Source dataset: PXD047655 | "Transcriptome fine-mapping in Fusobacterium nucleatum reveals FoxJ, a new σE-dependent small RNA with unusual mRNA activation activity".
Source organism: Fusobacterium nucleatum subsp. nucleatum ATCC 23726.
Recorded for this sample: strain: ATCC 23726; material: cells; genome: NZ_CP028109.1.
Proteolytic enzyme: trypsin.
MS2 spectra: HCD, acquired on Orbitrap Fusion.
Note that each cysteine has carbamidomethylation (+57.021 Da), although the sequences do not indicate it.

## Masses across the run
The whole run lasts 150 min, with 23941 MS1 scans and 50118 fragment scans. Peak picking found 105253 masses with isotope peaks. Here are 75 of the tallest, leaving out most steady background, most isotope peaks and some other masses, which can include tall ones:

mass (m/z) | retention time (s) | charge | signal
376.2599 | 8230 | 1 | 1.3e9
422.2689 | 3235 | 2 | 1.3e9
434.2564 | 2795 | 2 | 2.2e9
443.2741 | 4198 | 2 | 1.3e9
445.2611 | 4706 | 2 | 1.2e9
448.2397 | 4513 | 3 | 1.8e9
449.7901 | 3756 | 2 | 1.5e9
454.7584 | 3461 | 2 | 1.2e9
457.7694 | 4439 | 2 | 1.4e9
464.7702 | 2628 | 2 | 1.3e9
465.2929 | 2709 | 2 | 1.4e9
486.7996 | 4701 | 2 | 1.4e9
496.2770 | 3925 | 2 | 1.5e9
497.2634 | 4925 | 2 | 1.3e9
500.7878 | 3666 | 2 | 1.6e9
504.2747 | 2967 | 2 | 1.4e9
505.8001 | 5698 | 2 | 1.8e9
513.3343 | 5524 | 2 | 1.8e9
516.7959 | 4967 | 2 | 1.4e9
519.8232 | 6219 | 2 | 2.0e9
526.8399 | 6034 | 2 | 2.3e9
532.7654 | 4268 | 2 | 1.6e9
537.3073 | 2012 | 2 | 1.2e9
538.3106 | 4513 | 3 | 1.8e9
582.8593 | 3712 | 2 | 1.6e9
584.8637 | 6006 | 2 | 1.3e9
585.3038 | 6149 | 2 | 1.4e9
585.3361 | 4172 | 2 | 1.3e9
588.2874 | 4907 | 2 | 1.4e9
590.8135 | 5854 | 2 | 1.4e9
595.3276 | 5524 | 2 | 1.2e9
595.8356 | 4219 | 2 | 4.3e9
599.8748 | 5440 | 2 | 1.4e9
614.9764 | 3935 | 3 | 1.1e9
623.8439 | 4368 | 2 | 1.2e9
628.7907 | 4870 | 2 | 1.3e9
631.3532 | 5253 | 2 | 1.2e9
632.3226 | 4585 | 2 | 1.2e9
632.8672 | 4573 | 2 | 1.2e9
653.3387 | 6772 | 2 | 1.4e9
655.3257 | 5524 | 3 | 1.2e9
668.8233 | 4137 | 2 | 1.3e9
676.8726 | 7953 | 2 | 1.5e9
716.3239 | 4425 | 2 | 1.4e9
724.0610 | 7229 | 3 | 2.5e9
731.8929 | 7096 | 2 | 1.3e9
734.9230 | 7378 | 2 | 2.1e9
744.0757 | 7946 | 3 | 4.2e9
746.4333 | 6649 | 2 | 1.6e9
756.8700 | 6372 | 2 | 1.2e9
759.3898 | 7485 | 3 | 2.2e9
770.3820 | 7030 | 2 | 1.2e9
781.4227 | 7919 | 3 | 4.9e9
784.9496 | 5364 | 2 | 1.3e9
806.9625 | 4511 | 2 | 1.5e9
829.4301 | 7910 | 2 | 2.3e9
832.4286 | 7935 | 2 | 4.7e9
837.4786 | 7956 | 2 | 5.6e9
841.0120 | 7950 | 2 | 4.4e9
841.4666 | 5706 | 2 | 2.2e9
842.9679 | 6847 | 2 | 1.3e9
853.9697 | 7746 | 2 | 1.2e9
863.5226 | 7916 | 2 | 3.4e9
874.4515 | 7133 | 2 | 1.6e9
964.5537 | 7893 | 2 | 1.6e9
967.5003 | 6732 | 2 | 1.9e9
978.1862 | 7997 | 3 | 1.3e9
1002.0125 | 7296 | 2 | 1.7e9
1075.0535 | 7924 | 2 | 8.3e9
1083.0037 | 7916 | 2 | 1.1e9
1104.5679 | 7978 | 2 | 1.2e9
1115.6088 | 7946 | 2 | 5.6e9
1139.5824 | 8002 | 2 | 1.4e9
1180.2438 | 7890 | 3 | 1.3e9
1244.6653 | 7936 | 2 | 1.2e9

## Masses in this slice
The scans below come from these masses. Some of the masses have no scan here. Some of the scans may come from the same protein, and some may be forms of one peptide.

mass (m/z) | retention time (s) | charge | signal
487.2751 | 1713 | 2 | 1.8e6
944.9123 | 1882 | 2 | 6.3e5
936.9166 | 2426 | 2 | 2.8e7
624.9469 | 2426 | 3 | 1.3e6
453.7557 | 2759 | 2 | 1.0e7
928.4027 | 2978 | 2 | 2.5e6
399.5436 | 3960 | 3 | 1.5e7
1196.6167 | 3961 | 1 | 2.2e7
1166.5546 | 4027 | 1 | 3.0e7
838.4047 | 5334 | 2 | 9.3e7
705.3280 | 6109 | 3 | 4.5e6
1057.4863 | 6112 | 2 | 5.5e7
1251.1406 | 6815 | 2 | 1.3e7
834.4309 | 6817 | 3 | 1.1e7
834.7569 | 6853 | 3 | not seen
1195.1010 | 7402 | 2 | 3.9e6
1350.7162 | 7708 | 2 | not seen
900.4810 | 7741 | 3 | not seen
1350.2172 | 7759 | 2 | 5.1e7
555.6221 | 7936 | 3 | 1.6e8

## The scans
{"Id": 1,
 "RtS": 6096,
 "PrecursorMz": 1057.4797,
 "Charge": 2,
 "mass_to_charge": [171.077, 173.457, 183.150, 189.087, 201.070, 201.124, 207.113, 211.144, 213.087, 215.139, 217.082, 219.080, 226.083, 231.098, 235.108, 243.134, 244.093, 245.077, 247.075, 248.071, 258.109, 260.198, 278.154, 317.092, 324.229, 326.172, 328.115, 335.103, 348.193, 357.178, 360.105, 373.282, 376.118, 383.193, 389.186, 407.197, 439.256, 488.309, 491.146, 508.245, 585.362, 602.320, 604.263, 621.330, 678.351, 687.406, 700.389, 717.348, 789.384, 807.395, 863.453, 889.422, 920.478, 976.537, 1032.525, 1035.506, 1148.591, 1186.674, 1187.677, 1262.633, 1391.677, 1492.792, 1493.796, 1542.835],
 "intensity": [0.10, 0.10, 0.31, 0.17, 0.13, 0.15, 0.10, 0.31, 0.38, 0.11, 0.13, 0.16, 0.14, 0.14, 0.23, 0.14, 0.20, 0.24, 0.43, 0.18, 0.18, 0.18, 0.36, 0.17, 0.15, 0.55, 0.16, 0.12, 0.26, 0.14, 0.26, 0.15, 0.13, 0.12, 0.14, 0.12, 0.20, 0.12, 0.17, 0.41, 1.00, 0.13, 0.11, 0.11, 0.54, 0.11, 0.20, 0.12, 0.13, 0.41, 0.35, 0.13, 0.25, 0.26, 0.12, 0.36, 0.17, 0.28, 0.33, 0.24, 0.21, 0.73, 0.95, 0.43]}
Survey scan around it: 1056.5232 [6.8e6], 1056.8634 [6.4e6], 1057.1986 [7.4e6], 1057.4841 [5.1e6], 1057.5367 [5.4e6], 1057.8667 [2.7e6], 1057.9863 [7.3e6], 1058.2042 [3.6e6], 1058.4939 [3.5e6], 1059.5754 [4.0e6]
What each peak is:
y2	278.154
y3	407.197
y4	508.245
y5	621.330
y6	678.351
y7	807.395
y8	920.478
y9	1035.506
y10	1148.591
y11	1262.633
y12	1391.677
b2	189.087
y3-H2O	389.186
y7-H2O	789.384
b2-H2O	171.077
b3-H2O	258.109
internal SSC-H2O	317.092
internal SSC	335.103
internal LEN	357.178
Candidate: TSSCSSLENLDIEGLTEMK, 90%
From: Uncharacterized protein (HMPREF0397_1125, D5RD40)

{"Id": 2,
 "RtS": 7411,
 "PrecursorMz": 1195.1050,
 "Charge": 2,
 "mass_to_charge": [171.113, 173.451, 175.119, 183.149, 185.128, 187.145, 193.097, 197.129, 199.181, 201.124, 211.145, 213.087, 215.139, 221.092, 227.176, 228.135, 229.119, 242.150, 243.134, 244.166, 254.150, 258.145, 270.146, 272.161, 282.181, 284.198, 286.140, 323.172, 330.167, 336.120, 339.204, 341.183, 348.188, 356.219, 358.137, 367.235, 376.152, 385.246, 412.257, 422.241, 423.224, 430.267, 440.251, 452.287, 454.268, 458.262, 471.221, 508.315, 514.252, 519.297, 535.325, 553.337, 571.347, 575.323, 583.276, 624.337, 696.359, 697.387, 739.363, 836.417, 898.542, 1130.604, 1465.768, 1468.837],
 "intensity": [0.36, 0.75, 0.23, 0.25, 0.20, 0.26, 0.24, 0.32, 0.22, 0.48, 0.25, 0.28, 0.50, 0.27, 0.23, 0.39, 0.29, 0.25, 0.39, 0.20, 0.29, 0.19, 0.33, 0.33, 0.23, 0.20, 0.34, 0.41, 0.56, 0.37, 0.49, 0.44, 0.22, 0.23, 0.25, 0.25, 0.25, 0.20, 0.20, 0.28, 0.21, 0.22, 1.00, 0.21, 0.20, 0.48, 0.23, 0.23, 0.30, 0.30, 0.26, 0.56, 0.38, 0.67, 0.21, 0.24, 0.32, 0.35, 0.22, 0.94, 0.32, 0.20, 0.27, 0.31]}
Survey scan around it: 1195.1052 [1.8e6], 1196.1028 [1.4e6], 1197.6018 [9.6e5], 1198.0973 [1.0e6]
What each peak is: nothing assigned
Candidate: unidentified

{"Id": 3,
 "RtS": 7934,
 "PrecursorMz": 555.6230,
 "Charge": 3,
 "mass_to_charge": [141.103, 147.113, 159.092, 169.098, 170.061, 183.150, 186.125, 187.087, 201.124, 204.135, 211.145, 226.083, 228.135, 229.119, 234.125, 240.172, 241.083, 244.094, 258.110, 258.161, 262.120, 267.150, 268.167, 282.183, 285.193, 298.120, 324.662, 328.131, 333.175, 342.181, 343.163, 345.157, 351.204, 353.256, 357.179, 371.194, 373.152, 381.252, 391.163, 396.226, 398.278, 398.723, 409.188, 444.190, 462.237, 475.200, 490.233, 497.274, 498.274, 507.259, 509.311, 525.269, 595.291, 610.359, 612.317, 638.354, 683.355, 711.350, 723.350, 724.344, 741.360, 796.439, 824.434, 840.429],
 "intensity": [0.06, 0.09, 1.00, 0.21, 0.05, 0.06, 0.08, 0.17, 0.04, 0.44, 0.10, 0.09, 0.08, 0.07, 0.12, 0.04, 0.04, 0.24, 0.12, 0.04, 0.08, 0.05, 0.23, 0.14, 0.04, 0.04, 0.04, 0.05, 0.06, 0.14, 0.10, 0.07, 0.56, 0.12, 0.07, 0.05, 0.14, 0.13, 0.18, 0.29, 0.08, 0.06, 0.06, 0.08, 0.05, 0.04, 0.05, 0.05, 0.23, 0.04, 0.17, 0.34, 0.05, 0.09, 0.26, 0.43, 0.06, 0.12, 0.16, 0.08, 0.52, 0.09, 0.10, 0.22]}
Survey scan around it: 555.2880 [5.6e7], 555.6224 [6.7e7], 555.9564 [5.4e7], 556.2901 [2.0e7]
What each peak is: nothing assigned
Candidate: no peptide assigned
Some peaks fit a peptide that may have been co-isolated: IPAVQEWVENFFGK (3+), giving y1 147.113, y2 204.135, b2 211.145, b3 282.183, y3 351.204, b4 381.252, y4 498.274, b5 509.311, y5 612.317, b6 638.354, y6 741.360, b7 824.434, y7 840.429

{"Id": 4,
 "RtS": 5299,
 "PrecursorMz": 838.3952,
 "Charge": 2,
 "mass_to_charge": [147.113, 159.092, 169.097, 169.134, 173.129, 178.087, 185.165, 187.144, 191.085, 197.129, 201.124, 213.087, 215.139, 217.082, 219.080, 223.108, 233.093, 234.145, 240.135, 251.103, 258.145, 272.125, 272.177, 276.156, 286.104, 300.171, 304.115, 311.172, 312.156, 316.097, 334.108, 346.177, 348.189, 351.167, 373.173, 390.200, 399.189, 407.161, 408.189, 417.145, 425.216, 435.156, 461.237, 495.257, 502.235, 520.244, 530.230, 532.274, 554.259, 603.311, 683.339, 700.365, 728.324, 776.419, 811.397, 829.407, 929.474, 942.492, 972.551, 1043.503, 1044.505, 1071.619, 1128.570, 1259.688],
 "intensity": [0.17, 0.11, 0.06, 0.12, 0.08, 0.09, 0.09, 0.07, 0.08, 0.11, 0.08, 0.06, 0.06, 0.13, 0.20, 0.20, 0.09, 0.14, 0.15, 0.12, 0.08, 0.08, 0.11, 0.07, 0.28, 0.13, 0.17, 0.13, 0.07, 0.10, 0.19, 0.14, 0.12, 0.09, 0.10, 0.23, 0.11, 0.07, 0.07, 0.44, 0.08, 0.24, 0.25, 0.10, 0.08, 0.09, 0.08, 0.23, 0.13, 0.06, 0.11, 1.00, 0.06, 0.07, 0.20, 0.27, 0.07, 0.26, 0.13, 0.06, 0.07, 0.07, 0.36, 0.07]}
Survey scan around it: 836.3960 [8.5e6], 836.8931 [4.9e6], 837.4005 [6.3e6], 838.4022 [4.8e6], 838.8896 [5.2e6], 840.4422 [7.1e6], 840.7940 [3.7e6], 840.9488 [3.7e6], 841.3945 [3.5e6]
What each peak is:
y1	147.113
y2	276.156
y3	390.200
y4	461.237
y5	532.274
y6	603.311
y7	700.365
y8	829.407
y9	942.492
y10	1128.570
b2	219.080
b3	334.108
b4	435.156
y2-H2O	258.145
y3-NH3	373.173
y7-NH3	683.339
y8-H2O	811.397
b3-H2O	316.097
b4-H2O	417.145
b5-H2O	530.230
a2	191.085
a4	407.161
internal PA	169.097
internal TI-CO	187.144
internal TI-H2O	197.129
internal TI	215.139
internal DT	217.082
internal PAA	240.135
internal IW-CO	272.177
internal SDT-H2O	286.104
internal IW	300.171
internal SDT	304.115
internal PAAA	311.172
internal PAAAN	425.216
internal PAAANE	554.259
W immonium	159.092
Candidate: MSDTIWLEPAAANEK, 90%
From: Complement resistance protein TraT (HMPREF0397_0203, D5RAG8)

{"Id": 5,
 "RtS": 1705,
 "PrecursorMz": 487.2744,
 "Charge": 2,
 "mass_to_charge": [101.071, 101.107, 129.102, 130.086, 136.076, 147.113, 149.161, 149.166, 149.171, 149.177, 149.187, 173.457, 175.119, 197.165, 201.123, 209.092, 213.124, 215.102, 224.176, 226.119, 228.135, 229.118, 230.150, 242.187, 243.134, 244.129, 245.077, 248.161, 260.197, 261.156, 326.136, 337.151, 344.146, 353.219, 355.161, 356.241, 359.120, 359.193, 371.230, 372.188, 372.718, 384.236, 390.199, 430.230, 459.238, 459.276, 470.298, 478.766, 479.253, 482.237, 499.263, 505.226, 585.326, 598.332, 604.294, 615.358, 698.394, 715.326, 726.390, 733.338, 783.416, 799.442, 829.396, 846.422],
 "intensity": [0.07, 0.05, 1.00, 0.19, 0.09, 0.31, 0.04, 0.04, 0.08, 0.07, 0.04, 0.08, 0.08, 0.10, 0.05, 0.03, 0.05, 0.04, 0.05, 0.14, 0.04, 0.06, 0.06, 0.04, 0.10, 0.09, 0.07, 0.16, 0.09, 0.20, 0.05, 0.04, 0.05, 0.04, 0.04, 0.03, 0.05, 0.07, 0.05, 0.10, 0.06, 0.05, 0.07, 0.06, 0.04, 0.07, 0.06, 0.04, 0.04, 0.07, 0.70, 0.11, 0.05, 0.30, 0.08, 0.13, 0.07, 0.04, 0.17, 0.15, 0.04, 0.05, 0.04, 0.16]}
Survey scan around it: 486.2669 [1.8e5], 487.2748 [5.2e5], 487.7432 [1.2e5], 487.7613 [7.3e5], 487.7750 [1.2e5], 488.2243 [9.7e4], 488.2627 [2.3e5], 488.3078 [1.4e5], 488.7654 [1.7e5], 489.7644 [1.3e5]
What each peak is:
y1	147.113
y2	248.161
b3	384.236
b4	499.263
b5	598.332
b6	726.390
y1-H2O	129.102
y1-NH3	130.086
y2-H2O	230.150
y3-NH3	359.193
b4-NH3	482.237
a3	356.241
a6	698.394
precursor-NH3++	478.766
Q immonium	101.071
K immonium	101.107
Candidate: RNLDVQTK, 99%
From: Complement resistance protein TraT (HMPREF0397_0203, D5RAG8)
Further peaks fit a co-eluting peptide: KLEVDENK (2+), giving b2 242.187, y2 261.156, b3 371.230, y3 390.199, b4 470.298, y4 505.226, b5 585.326, y5 604.294, y6 733.338, y7 846.422

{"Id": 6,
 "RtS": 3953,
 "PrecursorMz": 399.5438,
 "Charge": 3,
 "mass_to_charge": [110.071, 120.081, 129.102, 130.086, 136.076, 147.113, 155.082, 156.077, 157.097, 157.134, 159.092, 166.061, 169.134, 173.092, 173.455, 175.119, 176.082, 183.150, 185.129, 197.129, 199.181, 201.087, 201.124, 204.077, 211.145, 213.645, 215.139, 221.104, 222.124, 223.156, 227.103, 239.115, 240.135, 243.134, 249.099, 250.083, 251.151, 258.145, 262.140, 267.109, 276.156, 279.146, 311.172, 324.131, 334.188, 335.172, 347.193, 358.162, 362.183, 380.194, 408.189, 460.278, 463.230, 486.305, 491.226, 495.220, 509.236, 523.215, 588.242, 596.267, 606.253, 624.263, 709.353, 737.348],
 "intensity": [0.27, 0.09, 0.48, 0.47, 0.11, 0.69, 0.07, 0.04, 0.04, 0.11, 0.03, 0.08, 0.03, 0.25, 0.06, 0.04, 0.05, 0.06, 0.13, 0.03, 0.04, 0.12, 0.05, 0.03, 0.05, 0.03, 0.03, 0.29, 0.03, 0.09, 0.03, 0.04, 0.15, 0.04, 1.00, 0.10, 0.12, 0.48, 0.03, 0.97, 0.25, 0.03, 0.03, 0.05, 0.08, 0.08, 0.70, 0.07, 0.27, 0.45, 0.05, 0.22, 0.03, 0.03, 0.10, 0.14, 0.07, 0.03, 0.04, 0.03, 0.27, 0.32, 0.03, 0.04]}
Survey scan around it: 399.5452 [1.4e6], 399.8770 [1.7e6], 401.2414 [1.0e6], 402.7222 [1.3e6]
What each peak is:
y1	147.113
y2	276.156
y3	347.193
y4	460.278
b2	267.109
b3	380.194
b4	509.236
b5	624.263
b6	737.348
y1-H2O	129.102
y1-NH3	130.086
y2-H2O	258.145
b2-H2O	249.099
b3-H2O	362.183
b4-H2O	491.226
b5-H2O	606.253
a2	239.115
a5	596.267
a6	709.353
internal IA-CO	157.134
internal AE-CO	173.092
internal IA	185.129
internal AE	201.087
internal IE-CO	215.139
internal HI-CO	223.156
internal IE	243.134
internal HI	251.151
internal IED	358.162
internal HIED	495.220
H immonium	110.071
Candidate: EHIEDLIAEK, 99%
From: Uncharacterized protein (HMPREF0397_1125, D5RD40)

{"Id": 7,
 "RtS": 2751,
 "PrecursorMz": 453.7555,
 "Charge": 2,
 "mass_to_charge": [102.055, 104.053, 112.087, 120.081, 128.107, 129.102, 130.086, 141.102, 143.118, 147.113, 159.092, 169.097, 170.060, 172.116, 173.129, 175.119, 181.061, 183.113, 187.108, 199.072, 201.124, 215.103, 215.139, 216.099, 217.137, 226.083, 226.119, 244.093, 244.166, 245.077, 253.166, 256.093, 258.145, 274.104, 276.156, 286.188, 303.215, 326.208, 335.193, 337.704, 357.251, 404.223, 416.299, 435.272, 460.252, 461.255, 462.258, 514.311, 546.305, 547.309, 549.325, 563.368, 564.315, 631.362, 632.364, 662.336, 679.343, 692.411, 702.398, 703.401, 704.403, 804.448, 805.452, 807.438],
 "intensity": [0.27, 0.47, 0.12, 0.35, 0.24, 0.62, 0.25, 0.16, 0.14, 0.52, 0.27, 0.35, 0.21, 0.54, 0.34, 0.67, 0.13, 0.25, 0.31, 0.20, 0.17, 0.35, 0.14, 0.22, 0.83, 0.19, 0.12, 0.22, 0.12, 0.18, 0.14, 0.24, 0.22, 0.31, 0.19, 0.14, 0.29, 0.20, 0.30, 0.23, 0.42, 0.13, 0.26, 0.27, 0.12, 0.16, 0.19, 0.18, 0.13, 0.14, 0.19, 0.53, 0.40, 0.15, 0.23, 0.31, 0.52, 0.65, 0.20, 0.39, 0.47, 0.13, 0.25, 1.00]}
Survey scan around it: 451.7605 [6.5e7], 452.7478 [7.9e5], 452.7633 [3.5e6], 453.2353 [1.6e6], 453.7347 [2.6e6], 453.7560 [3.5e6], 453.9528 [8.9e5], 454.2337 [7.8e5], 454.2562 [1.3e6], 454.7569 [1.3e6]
What each peak is:
y1	147.113
y2	303.215
y3	416.299
y4	563.368
y5	692.411
y6	807.438
y6++	404.223
b2	215.103
y1-H2O	129.102
y1-NH3	130.086
y2-NH3	286.188
y5-H2O++	337.704
a2	187.108
internal EFLR	546.305
E immonium	102.055
R-NH3 immonium	112.087
F immonium	120.081
Candidate: VDEFLRK, 99%
From: Uncharacterized protein (HMPREF0397_1125, D5RD40)

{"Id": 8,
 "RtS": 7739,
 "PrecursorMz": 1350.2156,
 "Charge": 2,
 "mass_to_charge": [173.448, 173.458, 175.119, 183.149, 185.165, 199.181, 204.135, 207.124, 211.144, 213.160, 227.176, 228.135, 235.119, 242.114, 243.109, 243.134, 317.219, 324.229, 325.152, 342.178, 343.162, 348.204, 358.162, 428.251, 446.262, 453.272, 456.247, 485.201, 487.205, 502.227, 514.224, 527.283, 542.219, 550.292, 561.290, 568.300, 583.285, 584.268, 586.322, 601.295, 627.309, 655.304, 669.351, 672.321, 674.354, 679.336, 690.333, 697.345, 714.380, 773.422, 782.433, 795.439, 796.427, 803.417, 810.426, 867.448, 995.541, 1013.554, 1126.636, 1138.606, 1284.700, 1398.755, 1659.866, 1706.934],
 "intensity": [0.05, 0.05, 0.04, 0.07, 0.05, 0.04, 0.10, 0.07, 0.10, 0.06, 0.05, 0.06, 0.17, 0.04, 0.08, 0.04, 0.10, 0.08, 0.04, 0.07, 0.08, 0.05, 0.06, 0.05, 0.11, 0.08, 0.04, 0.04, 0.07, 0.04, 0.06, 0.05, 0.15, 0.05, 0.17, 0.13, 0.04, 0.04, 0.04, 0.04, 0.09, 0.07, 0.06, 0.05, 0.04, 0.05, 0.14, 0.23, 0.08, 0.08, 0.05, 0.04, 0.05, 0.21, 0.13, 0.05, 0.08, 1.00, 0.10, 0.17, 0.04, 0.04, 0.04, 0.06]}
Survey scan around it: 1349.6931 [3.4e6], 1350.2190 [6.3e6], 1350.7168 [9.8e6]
What each peak is:
y2	204.135
y3	317.219
y4	446.262
y5	561.290
y6	690.333
y7	803.417
y9	1013.554
y10	1126.636
y12	1284.700
y13	1398.755
y15	1659.866
b2	213.160
b6	586.322
b7	714.380
y4-H2O	428.251
y6-H2O	672.321
y9-H2O	995.541
b8-H2O	795.439
b8-NH3	796.427
a2	185.165
internal IP-CO	183.149
internal IL-CO	199.181
internal IP	211.144
internal IL	227.176
internal QV	228.135
internal NQ	243.109
internal LE	243.134
internal IPI	324.229
internal NQV	342.178
internal LED	358.162
internal PILE	453.272
internal LEDE	487.205
internal PILED	568.300
internal PILEDE	697.345
Candidate: VLSTANQVNLNFNSAIPILEDELGK, 85%; or VLSTANQVNLNFNSAIPLLEDELGK, 10%
The I/L forms fit the peaks equally well.
From: Complement resistance protein TraT (HMPREF0397_0203, D5RAG8)

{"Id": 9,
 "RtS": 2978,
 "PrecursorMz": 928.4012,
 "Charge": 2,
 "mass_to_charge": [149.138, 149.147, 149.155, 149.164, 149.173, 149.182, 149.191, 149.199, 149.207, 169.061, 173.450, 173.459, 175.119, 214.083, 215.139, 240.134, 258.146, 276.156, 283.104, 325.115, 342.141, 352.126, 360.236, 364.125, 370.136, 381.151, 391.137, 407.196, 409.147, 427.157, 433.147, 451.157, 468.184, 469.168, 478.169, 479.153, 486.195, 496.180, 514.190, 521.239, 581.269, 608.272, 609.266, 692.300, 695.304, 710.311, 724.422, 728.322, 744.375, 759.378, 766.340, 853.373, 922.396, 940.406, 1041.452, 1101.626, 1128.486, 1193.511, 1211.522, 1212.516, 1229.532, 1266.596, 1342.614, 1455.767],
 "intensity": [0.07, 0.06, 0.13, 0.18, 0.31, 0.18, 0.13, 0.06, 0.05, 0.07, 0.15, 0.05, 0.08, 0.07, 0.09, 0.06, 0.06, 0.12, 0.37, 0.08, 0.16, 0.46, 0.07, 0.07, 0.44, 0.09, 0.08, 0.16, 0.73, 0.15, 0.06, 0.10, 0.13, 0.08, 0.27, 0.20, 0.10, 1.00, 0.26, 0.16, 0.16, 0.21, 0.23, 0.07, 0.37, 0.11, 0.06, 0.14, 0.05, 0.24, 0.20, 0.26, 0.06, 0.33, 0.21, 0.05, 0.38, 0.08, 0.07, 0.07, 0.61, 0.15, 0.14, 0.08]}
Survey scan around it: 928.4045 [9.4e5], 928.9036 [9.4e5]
What each peak is:
y2	276.156
y3	407.196
y4	521.239
y5	608.272
y6	695.304
y7	766.340
y8	853.373
y9	940.406
y10	1041.452
y11	1128.486
y12	1229.532
y13	1342.614
b2	169.061
b3	283.104
b4	370.136
b5	427.157
b6	514.190
b8	728.322
y2-H2O	258.146
y9-H2O	922.396
y12-H2O	1211.522
y12-NH3	1212.516
b4-H2O	352.126
b5-H2O	409.147
b6-H2O	496.180
b7-H2O	609.266
b8-H2O	710.311
a4	342.141
a6	486.195
internal IT	215.139
Candidate: (-17.03)-QGNSGSITSTSSASSNMEK, 99%
From: Complement resistance protein TraT (HMPREF0397_0203, D5RAG8)

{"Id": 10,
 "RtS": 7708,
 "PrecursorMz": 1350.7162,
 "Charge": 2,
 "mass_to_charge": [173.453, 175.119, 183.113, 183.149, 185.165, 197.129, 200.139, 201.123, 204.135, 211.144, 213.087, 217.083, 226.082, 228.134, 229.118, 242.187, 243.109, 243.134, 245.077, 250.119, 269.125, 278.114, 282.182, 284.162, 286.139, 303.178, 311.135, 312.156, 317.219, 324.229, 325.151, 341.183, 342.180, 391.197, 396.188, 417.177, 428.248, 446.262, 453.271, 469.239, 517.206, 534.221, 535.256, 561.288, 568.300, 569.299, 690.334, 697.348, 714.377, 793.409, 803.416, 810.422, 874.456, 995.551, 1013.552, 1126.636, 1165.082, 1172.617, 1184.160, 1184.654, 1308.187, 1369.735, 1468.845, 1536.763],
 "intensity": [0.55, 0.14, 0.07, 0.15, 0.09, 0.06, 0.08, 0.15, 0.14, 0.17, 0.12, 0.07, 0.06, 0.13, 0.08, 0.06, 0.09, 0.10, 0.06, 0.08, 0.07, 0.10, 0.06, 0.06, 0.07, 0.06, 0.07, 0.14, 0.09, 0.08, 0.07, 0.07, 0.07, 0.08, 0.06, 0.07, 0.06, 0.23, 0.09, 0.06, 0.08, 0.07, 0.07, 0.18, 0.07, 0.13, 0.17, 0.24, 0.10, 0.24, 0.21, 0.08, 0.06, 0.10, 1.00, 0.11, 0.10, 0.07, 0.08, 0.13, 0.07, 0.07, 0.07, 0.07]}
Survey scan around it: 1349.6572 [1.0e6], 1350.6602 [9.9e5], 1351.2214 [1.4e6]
What each peak is:
y2	204.135
y3	317.219
y4	446.262
y5	561.288
y6	690.334
y7	803.416
y9	1013.552
y10	1126.636
b7	714.377
y4-H2O	428.248
y9-H2O	995.551
b3-H2O	282.182
b6-NH3	569.299
b7-NH3	697.348
a2	185.165
internal IPI	324.229
internal NQV	342.180
internal PILE	453.271
internal PILED	568.300
Candidate: VLSTANQVNLNFNSAIPILEDELGK with an M+1 precursor, 70%; or VLSTANQVNLN(+0.98)FNSAIPILEDELGK, 5%; or VLSTANQVN(+0.98)LNFNSAIPILEDELGK, 5%
From: Complement resistance protein TraT (HMPREF0397_0203, D5RAG8)

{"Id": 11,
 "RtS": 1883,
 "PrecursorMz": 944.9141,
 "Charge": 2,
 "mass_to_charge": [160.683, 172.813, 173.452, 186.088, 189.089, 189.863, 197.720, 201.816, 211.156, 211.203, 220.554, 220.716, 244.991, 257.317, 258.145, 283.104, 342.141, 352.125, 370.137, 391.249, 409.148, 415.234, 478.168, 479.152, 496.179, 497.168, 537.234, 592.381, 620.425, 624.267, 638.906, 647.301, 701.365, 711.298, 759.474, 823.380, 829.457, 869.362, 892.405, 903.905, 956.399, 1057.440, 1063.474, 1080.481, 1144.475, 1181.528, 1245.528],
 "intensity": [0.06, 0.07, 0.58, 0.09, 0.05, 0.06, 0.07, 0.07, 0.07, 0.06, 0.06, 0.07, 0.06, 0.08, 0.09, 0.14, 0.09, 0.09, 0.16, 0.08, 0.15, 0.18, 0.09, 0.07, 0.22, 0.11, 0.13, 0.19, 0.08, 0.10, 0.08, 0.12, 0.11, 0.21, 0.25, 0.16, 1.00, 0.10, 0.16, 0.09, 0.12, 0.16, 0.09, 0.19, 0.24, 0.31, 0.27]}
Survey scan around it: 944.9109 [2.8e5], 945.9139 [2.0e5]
What each peak is:
y4	537.234
y5	624.267
y6	711.298
y8	869.362
y9	956.399
y10	1057.440
y11	1144.475
y12	1245.528
b2	186.088
y2-H2O	258.145
y6-CH4SO	647.301
y9-CH4SO	892.405
y11-CH4SO	1080.481
y12-CH4SO	1181.528
b3-NH3	283.104
b4-NH3	370.137
Candidate: QGNSGSITSTSSASSNM(+15.99)EK, 99%
From: Complement resistance protein TraT (HMPREF0397_0203, D5RAG8)

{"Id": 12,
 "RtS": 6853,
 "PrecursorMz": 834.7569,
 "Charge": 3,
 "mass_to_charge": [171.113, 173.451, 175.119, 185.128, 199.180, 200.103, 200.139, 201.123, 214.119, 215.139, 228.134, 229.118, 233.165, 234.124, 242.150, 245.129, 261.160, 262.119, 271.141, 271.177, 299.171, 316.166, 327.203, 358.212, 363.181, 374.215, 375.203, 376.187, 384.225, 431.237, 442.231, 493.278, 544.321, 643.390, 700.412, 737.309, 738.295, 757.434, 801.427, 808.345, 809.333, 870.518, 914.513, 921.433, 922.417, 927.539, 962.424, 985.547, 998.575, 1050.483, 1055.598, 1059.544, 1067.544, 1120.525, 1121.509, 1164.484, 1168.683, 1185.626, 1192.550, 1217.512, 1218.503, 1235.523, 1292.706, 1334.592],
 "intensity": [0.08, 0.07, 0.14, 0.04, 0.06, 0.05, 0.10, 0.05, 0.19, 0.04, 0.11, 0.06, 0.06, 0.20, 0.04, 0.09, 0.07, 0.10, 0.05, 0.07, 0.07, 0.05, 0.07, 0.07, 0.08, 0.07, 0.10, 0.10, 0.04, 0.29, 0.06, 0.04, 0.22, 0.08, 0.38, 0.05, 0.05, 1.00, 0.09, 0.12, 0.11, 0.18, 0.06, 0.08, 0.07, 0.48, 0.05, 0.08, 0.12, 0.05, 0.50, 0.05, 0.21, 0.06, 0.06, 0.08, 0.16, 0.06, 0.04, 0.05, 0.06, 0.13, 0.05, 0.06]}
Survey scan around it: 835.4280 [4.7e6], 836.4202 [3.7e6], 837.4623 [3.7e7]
What each peak is:
y1	175.119
y3	374.215
y4	431.237
y5	544.321
y6	643.390
y7	700.412
y8	757.434
y9	870.518
y10	927.539
y11	998.575
y12	1055.598
y13	1168.683
b2	214.119
b3	327.203
b4	442.231
b9	962.424
b11	1164.484
b12	1235.523
b13	1334.592
b12-H2O	1217.512
b12-NH3	1218.503
internal AV	171.113
internal AQ	200.103
internal NL-CO	200.139
internal LD-CO	201.123
internal NL	228.134
internal LD	229.118
internal LGA	242.150
internal LGAG	299.171
Candidate: VNLDSDNGFSDAVLGAGIGGVLGAQR, 99%
From: Complement resistance protein TraT (HMPREF0397_0203, D5RAG8) (or a close relative)

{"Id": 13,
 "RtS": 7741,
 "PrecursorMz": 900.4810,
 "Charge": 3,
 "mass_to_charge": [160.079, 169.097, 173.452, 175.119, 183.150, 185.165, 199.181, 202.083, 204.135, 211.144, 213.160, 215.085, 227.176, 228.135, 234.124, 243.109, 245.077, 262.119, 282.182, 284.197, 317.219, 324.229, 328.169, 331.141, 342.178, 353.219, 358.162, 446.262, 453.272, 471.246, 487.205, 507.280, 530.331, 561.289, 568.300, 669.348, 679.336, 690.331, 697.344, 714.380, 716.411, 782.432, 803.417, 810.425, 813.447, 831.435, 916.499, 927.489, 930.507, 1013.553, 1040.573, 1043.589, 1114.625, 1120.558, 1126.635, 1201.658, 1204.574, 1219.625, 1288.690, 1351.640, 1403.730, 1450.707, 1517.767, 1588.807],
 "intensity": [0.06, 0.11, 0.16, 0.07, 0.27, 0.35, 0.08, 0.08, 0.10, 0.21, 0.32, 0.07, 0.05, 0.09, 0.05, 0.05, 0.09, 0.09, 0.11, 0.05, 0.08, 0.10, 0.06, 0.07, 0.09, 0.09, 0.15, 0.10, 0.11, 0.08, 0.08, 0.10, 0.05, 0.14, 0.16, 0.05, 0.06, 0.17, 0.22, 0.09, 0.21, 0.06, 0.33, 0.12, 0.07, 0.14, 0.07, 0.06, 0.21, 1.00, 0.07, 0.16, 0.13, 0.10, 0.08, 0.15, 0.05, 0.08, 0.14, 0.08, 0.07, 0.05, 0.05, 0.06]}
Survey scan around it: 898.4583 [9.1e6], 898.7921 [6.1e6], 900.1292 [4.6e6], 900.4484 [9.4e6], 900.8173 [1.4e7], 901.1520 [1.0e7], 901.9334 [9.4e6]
The same neutral mass as scan 8, at another charge and at about the same time. Shared peaks include scan 8's y2, y3, y4, y5, y6, y7, y9 and y10.
What each peak is:
y2	204.135
y3	317.219
y4	446.262
y5	561.289
y6	690.331
y7	803.417
y8	916.499
y9	1013.553
y9++	507.280
y10	1126.635
b2	213.160
b7	714.380
b8	813.447
b9	927.489
b10	1040.573
b3-H2O	282.182
a2	185.165
internal IP-CO	183.150
internal IL-CO	199.181
internal NS	202.083
internal IP	211.144
internal IL	227.176
internal QV	228.135
internal NF-CO	234.124
internal NQ	243.109
internal ED	245.077
internal NF	262.119
internal IPI	324.229
internal NQV	342.178
internal LED	358.162
internal PILE	453.272
internal ILED	471.246
internal LEDE	487.205
internal PILED	568.300
internal PILEDE	697.344
Candidate: VLSTANQVNLNFNSAIPILEDELGK, 85%; or VLSTANQVNLNFNSAIPLLEDELGK, 10%
The I/L forms fit the peaks equally well.
From: Complement resistance protein TraT (HMPREF0397_0203, D5RAG8)

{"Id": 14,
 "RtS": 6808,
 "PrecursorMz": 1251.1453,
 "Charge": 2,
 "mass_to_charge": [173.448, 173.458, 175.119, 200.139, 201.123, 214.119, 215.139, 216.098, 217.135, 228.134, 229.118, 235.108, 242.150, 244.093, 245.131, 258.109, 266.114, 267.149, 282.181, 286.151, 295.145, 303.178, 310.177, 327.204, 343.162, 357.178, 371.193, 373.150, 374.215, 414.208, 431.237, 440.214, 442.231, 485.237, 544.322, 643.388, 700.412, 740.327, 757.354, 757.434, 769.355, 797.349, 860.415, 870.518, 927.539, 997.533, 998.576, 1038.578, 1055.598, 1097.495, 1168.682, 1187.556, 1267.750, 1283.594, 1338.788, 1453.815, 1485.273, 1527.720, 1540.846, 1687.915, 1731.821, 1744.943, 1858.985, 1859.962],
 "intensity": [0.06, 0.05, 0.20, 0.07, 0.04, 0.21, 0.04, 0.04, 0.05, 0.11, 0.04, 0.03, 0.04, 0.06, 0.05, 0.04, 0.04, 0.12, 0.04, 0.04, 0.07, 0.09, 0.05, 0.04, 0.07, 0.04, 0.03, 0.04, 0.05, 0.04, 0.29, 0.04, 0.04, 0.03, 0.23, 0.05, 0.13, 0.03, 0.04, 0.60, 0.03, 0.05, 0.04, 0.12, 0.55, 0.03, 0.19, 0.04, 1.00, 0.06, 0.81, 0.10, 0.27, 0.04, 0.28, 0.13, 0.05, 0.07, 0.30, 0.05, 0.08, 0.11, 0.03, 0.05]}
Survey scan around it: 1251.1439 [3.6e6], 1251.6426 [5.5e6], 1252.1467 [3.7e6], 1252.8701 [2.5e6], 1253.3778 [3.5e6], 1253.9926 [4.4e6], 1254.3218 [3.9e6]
What each peak is:
y1	175.119
y2	303.178
y3	374.215
y4	431.237
y5	544.322
y6	643.388
y7	700.412
y8	757.434
y9	870.518
y10	927.539
y11	998.576
y12	1055.598
y13	1168.682
y14	1267.750
y15	1338.788
y16	1453.815
y17	1540.846
y18	1687.915
y19	1744.943
y20	1858.985
b2	214.119
b3	327.204
b4	442.231
b7	757.354
y2-NH3	286.151
y4-NH3	414.208
y12-NH3	1038.578
b3-NH3	310.177
b7-NH3	740.327
b8-NH3	797.349
internal NL-CO	200.139
internal LD-CO	201.123
internal NL	228.134
internal LD	229.118
internal FS	235.108
internal LGA	242.150
internal NLD	343.162
internal SNNG	373.150
Candidate: VNLDSNNGFSDAVLGAGIGGVLGAQR, 99%
From: Complement resistance protein TraT (HMPREF0397_0203, D5RAG8)

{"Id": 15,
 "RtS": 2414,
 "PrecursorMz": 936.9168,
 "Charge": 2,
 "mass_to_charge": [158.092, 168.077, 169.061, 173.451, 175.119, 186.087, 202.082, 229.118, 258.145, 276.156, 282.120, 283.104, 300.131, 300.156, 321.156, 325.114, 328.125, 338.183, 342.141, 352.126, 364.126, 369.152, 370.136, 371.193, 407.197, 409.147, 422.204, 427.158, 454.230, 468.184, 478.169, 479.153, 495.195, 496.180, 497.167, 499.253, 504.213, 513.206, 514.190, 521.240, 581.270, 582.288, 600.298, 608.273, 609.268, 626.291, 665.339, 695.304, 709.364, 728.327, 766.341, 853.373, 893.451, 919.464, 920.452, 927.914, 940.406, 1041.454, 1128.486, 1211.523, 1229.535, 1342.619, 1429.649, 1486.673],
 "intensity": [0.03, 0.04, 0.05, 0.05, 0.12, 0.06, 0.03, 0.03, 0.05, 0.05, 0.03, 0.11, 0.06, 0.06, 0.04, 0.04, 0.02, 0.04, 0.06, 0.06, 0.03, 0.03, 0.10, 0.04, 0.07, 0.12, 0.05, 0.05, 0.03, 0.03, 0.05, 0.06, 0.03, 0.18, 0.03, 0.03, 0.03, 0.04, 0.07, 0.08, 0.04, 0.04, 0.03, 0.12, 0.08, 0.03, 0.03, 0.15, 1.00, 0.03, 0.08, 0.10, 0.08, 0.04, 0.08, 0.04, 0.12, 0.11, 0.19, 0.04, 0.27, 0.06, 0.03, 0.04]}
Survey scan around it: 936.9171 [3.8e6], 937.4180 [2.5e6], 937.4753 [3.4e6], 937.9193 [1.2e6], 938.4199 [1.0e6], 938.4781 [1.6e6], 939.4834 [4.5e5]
Relative to scan 11, this peptide measures about 15.99 Da lighter. The peaks in common include that scan's b2. Moved by the same mass: that scan's y4 to 521.240, y5 to 608.273, y6 to 695.304, y8 to 853.373, y9 to 940.406.
What each peak is:
y2	276.156
y3	407.197
y4	521.240
y5	608.273
y6	695.304
y7	766.341
y8	853.373
y9	940.406
y10	1041.454
y11	1128.486
y12	1229.535
y13	1342.619
y14	1429.649
y15	1486.673
b2	186.087
b3	300.131
y2-H2O	258.145
y4-NH3	504.213
y12-H2O	1211.523
b2-H2O	168.077
b2-NH3	169.061
b3-H2O	282.120
b3-NH3	283.104
b4-H2O	369.152
b4-NH3	370.136
b5-NH3	427.158
b6-H2O	513.206
b6-NH3	514.190
b7-H2O	626.291
b8-NH3	728.327
a2	158.092
precursor-H2O++	927.914
internal NS	202.082
Candidate: QGNSGSITSTSSASSNMEK, 99%
From: Complement resistance protein TraT (HMPREF0397_0203, D5RAG8)

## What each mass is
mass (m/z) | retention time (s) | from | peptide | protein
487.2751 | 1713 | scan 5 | RNLDVQTK | Complement resistance protein TraT (D5RAG8)
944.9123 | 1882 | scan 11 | QGNSGSITSTSSASSNM(+15.99)EK | Complement resistance protein TraT (D5RAG8)
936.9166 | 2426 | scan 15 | QGNSGSITSTSSASSNMEK | Complement resistance protein TraT (D5RAG8)
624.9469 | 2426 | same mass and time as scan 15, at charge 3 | QGNSGSITSTSSASSNMEK | Complement resistance protein TraT (D5RAG8)
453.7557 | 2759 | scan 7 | VDEFLRK | Uncharacterized protein (D5RD40)
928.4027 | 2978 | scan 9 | (-17.03)-QGNSGSITSTSSASSNMEK | Complement resistance protein TraT (D5RAG8)
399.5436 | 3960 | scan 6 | EHIEDLIAEK | Uncharacterized protein (D5RD40)
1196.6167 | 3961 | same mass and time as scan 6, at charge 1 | EHIEDLIAEK | Uncharacterized protein (D5RD40)
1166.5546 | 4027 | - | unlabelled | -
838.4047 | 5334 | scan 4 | MSDTIWLEPAAANEK | Complement resistance protein TraT (D5RAG8)
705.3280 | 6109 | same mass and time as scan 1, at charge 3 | TSSCSSLENLDIEGLTEMK | Uncharacterized protein (D5RD40)
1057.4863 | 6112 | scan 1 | TSSCSSLENLDIEGLTEMK | Uncharacterized protein (D5RD40)
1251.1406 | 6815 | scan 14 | VNLDSNNGFSDAVLGAGIGGVLGAQR | Complement resistance protein TraT (D5RAG8)
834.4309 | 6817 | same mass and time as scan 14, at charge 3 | VNLDSNNGFSDAVLGAGIGGVLGAQR | Complement resistance protein TraT (D5RAG8)
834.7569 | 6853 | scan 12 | VNLDSDNGFSDAVLGAGIGGVLGAQR | Complement resistance protein TraT (D5RAG8) (or a close relative)
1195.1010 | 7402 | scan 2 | unlabelled | -
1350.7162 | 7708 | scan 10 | VLSTANQVNLNFNSAIPILEDELGK with an M+1 precursor (modification uncertain) | Complement resistance protein TraT (D5RAG8)
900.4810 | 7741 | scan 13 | VLSTANQVNLNFNSAIPILEDELGK | Complement resistance protein TraT (D5RAG8)
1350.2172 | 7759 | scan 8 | VLSTANQVNLNFNSAIPILEDELGK | Complement resistance protein TraT (D5RAG8)
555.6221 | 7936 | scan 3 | unlabelled | -

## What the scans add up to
- Scans 1, 6 and 7: 3 peptides of Uncharacterized protein (HMPREF0397_1125, D5RD40). These scans cover residues 35-41 and 48-76 of its 90 residues.
- Scans 4, 5, 8, 9, 10, 11, 12, 13, 14 and 15: 6 peptides of Complement resistance protein TraT (HMPREF0397_0203, D5RAG8). These scans cover residues 31-53, 105-130, 186-204 and 209-233 of its 239 residues. 1 of the peptides could also come from a close relative.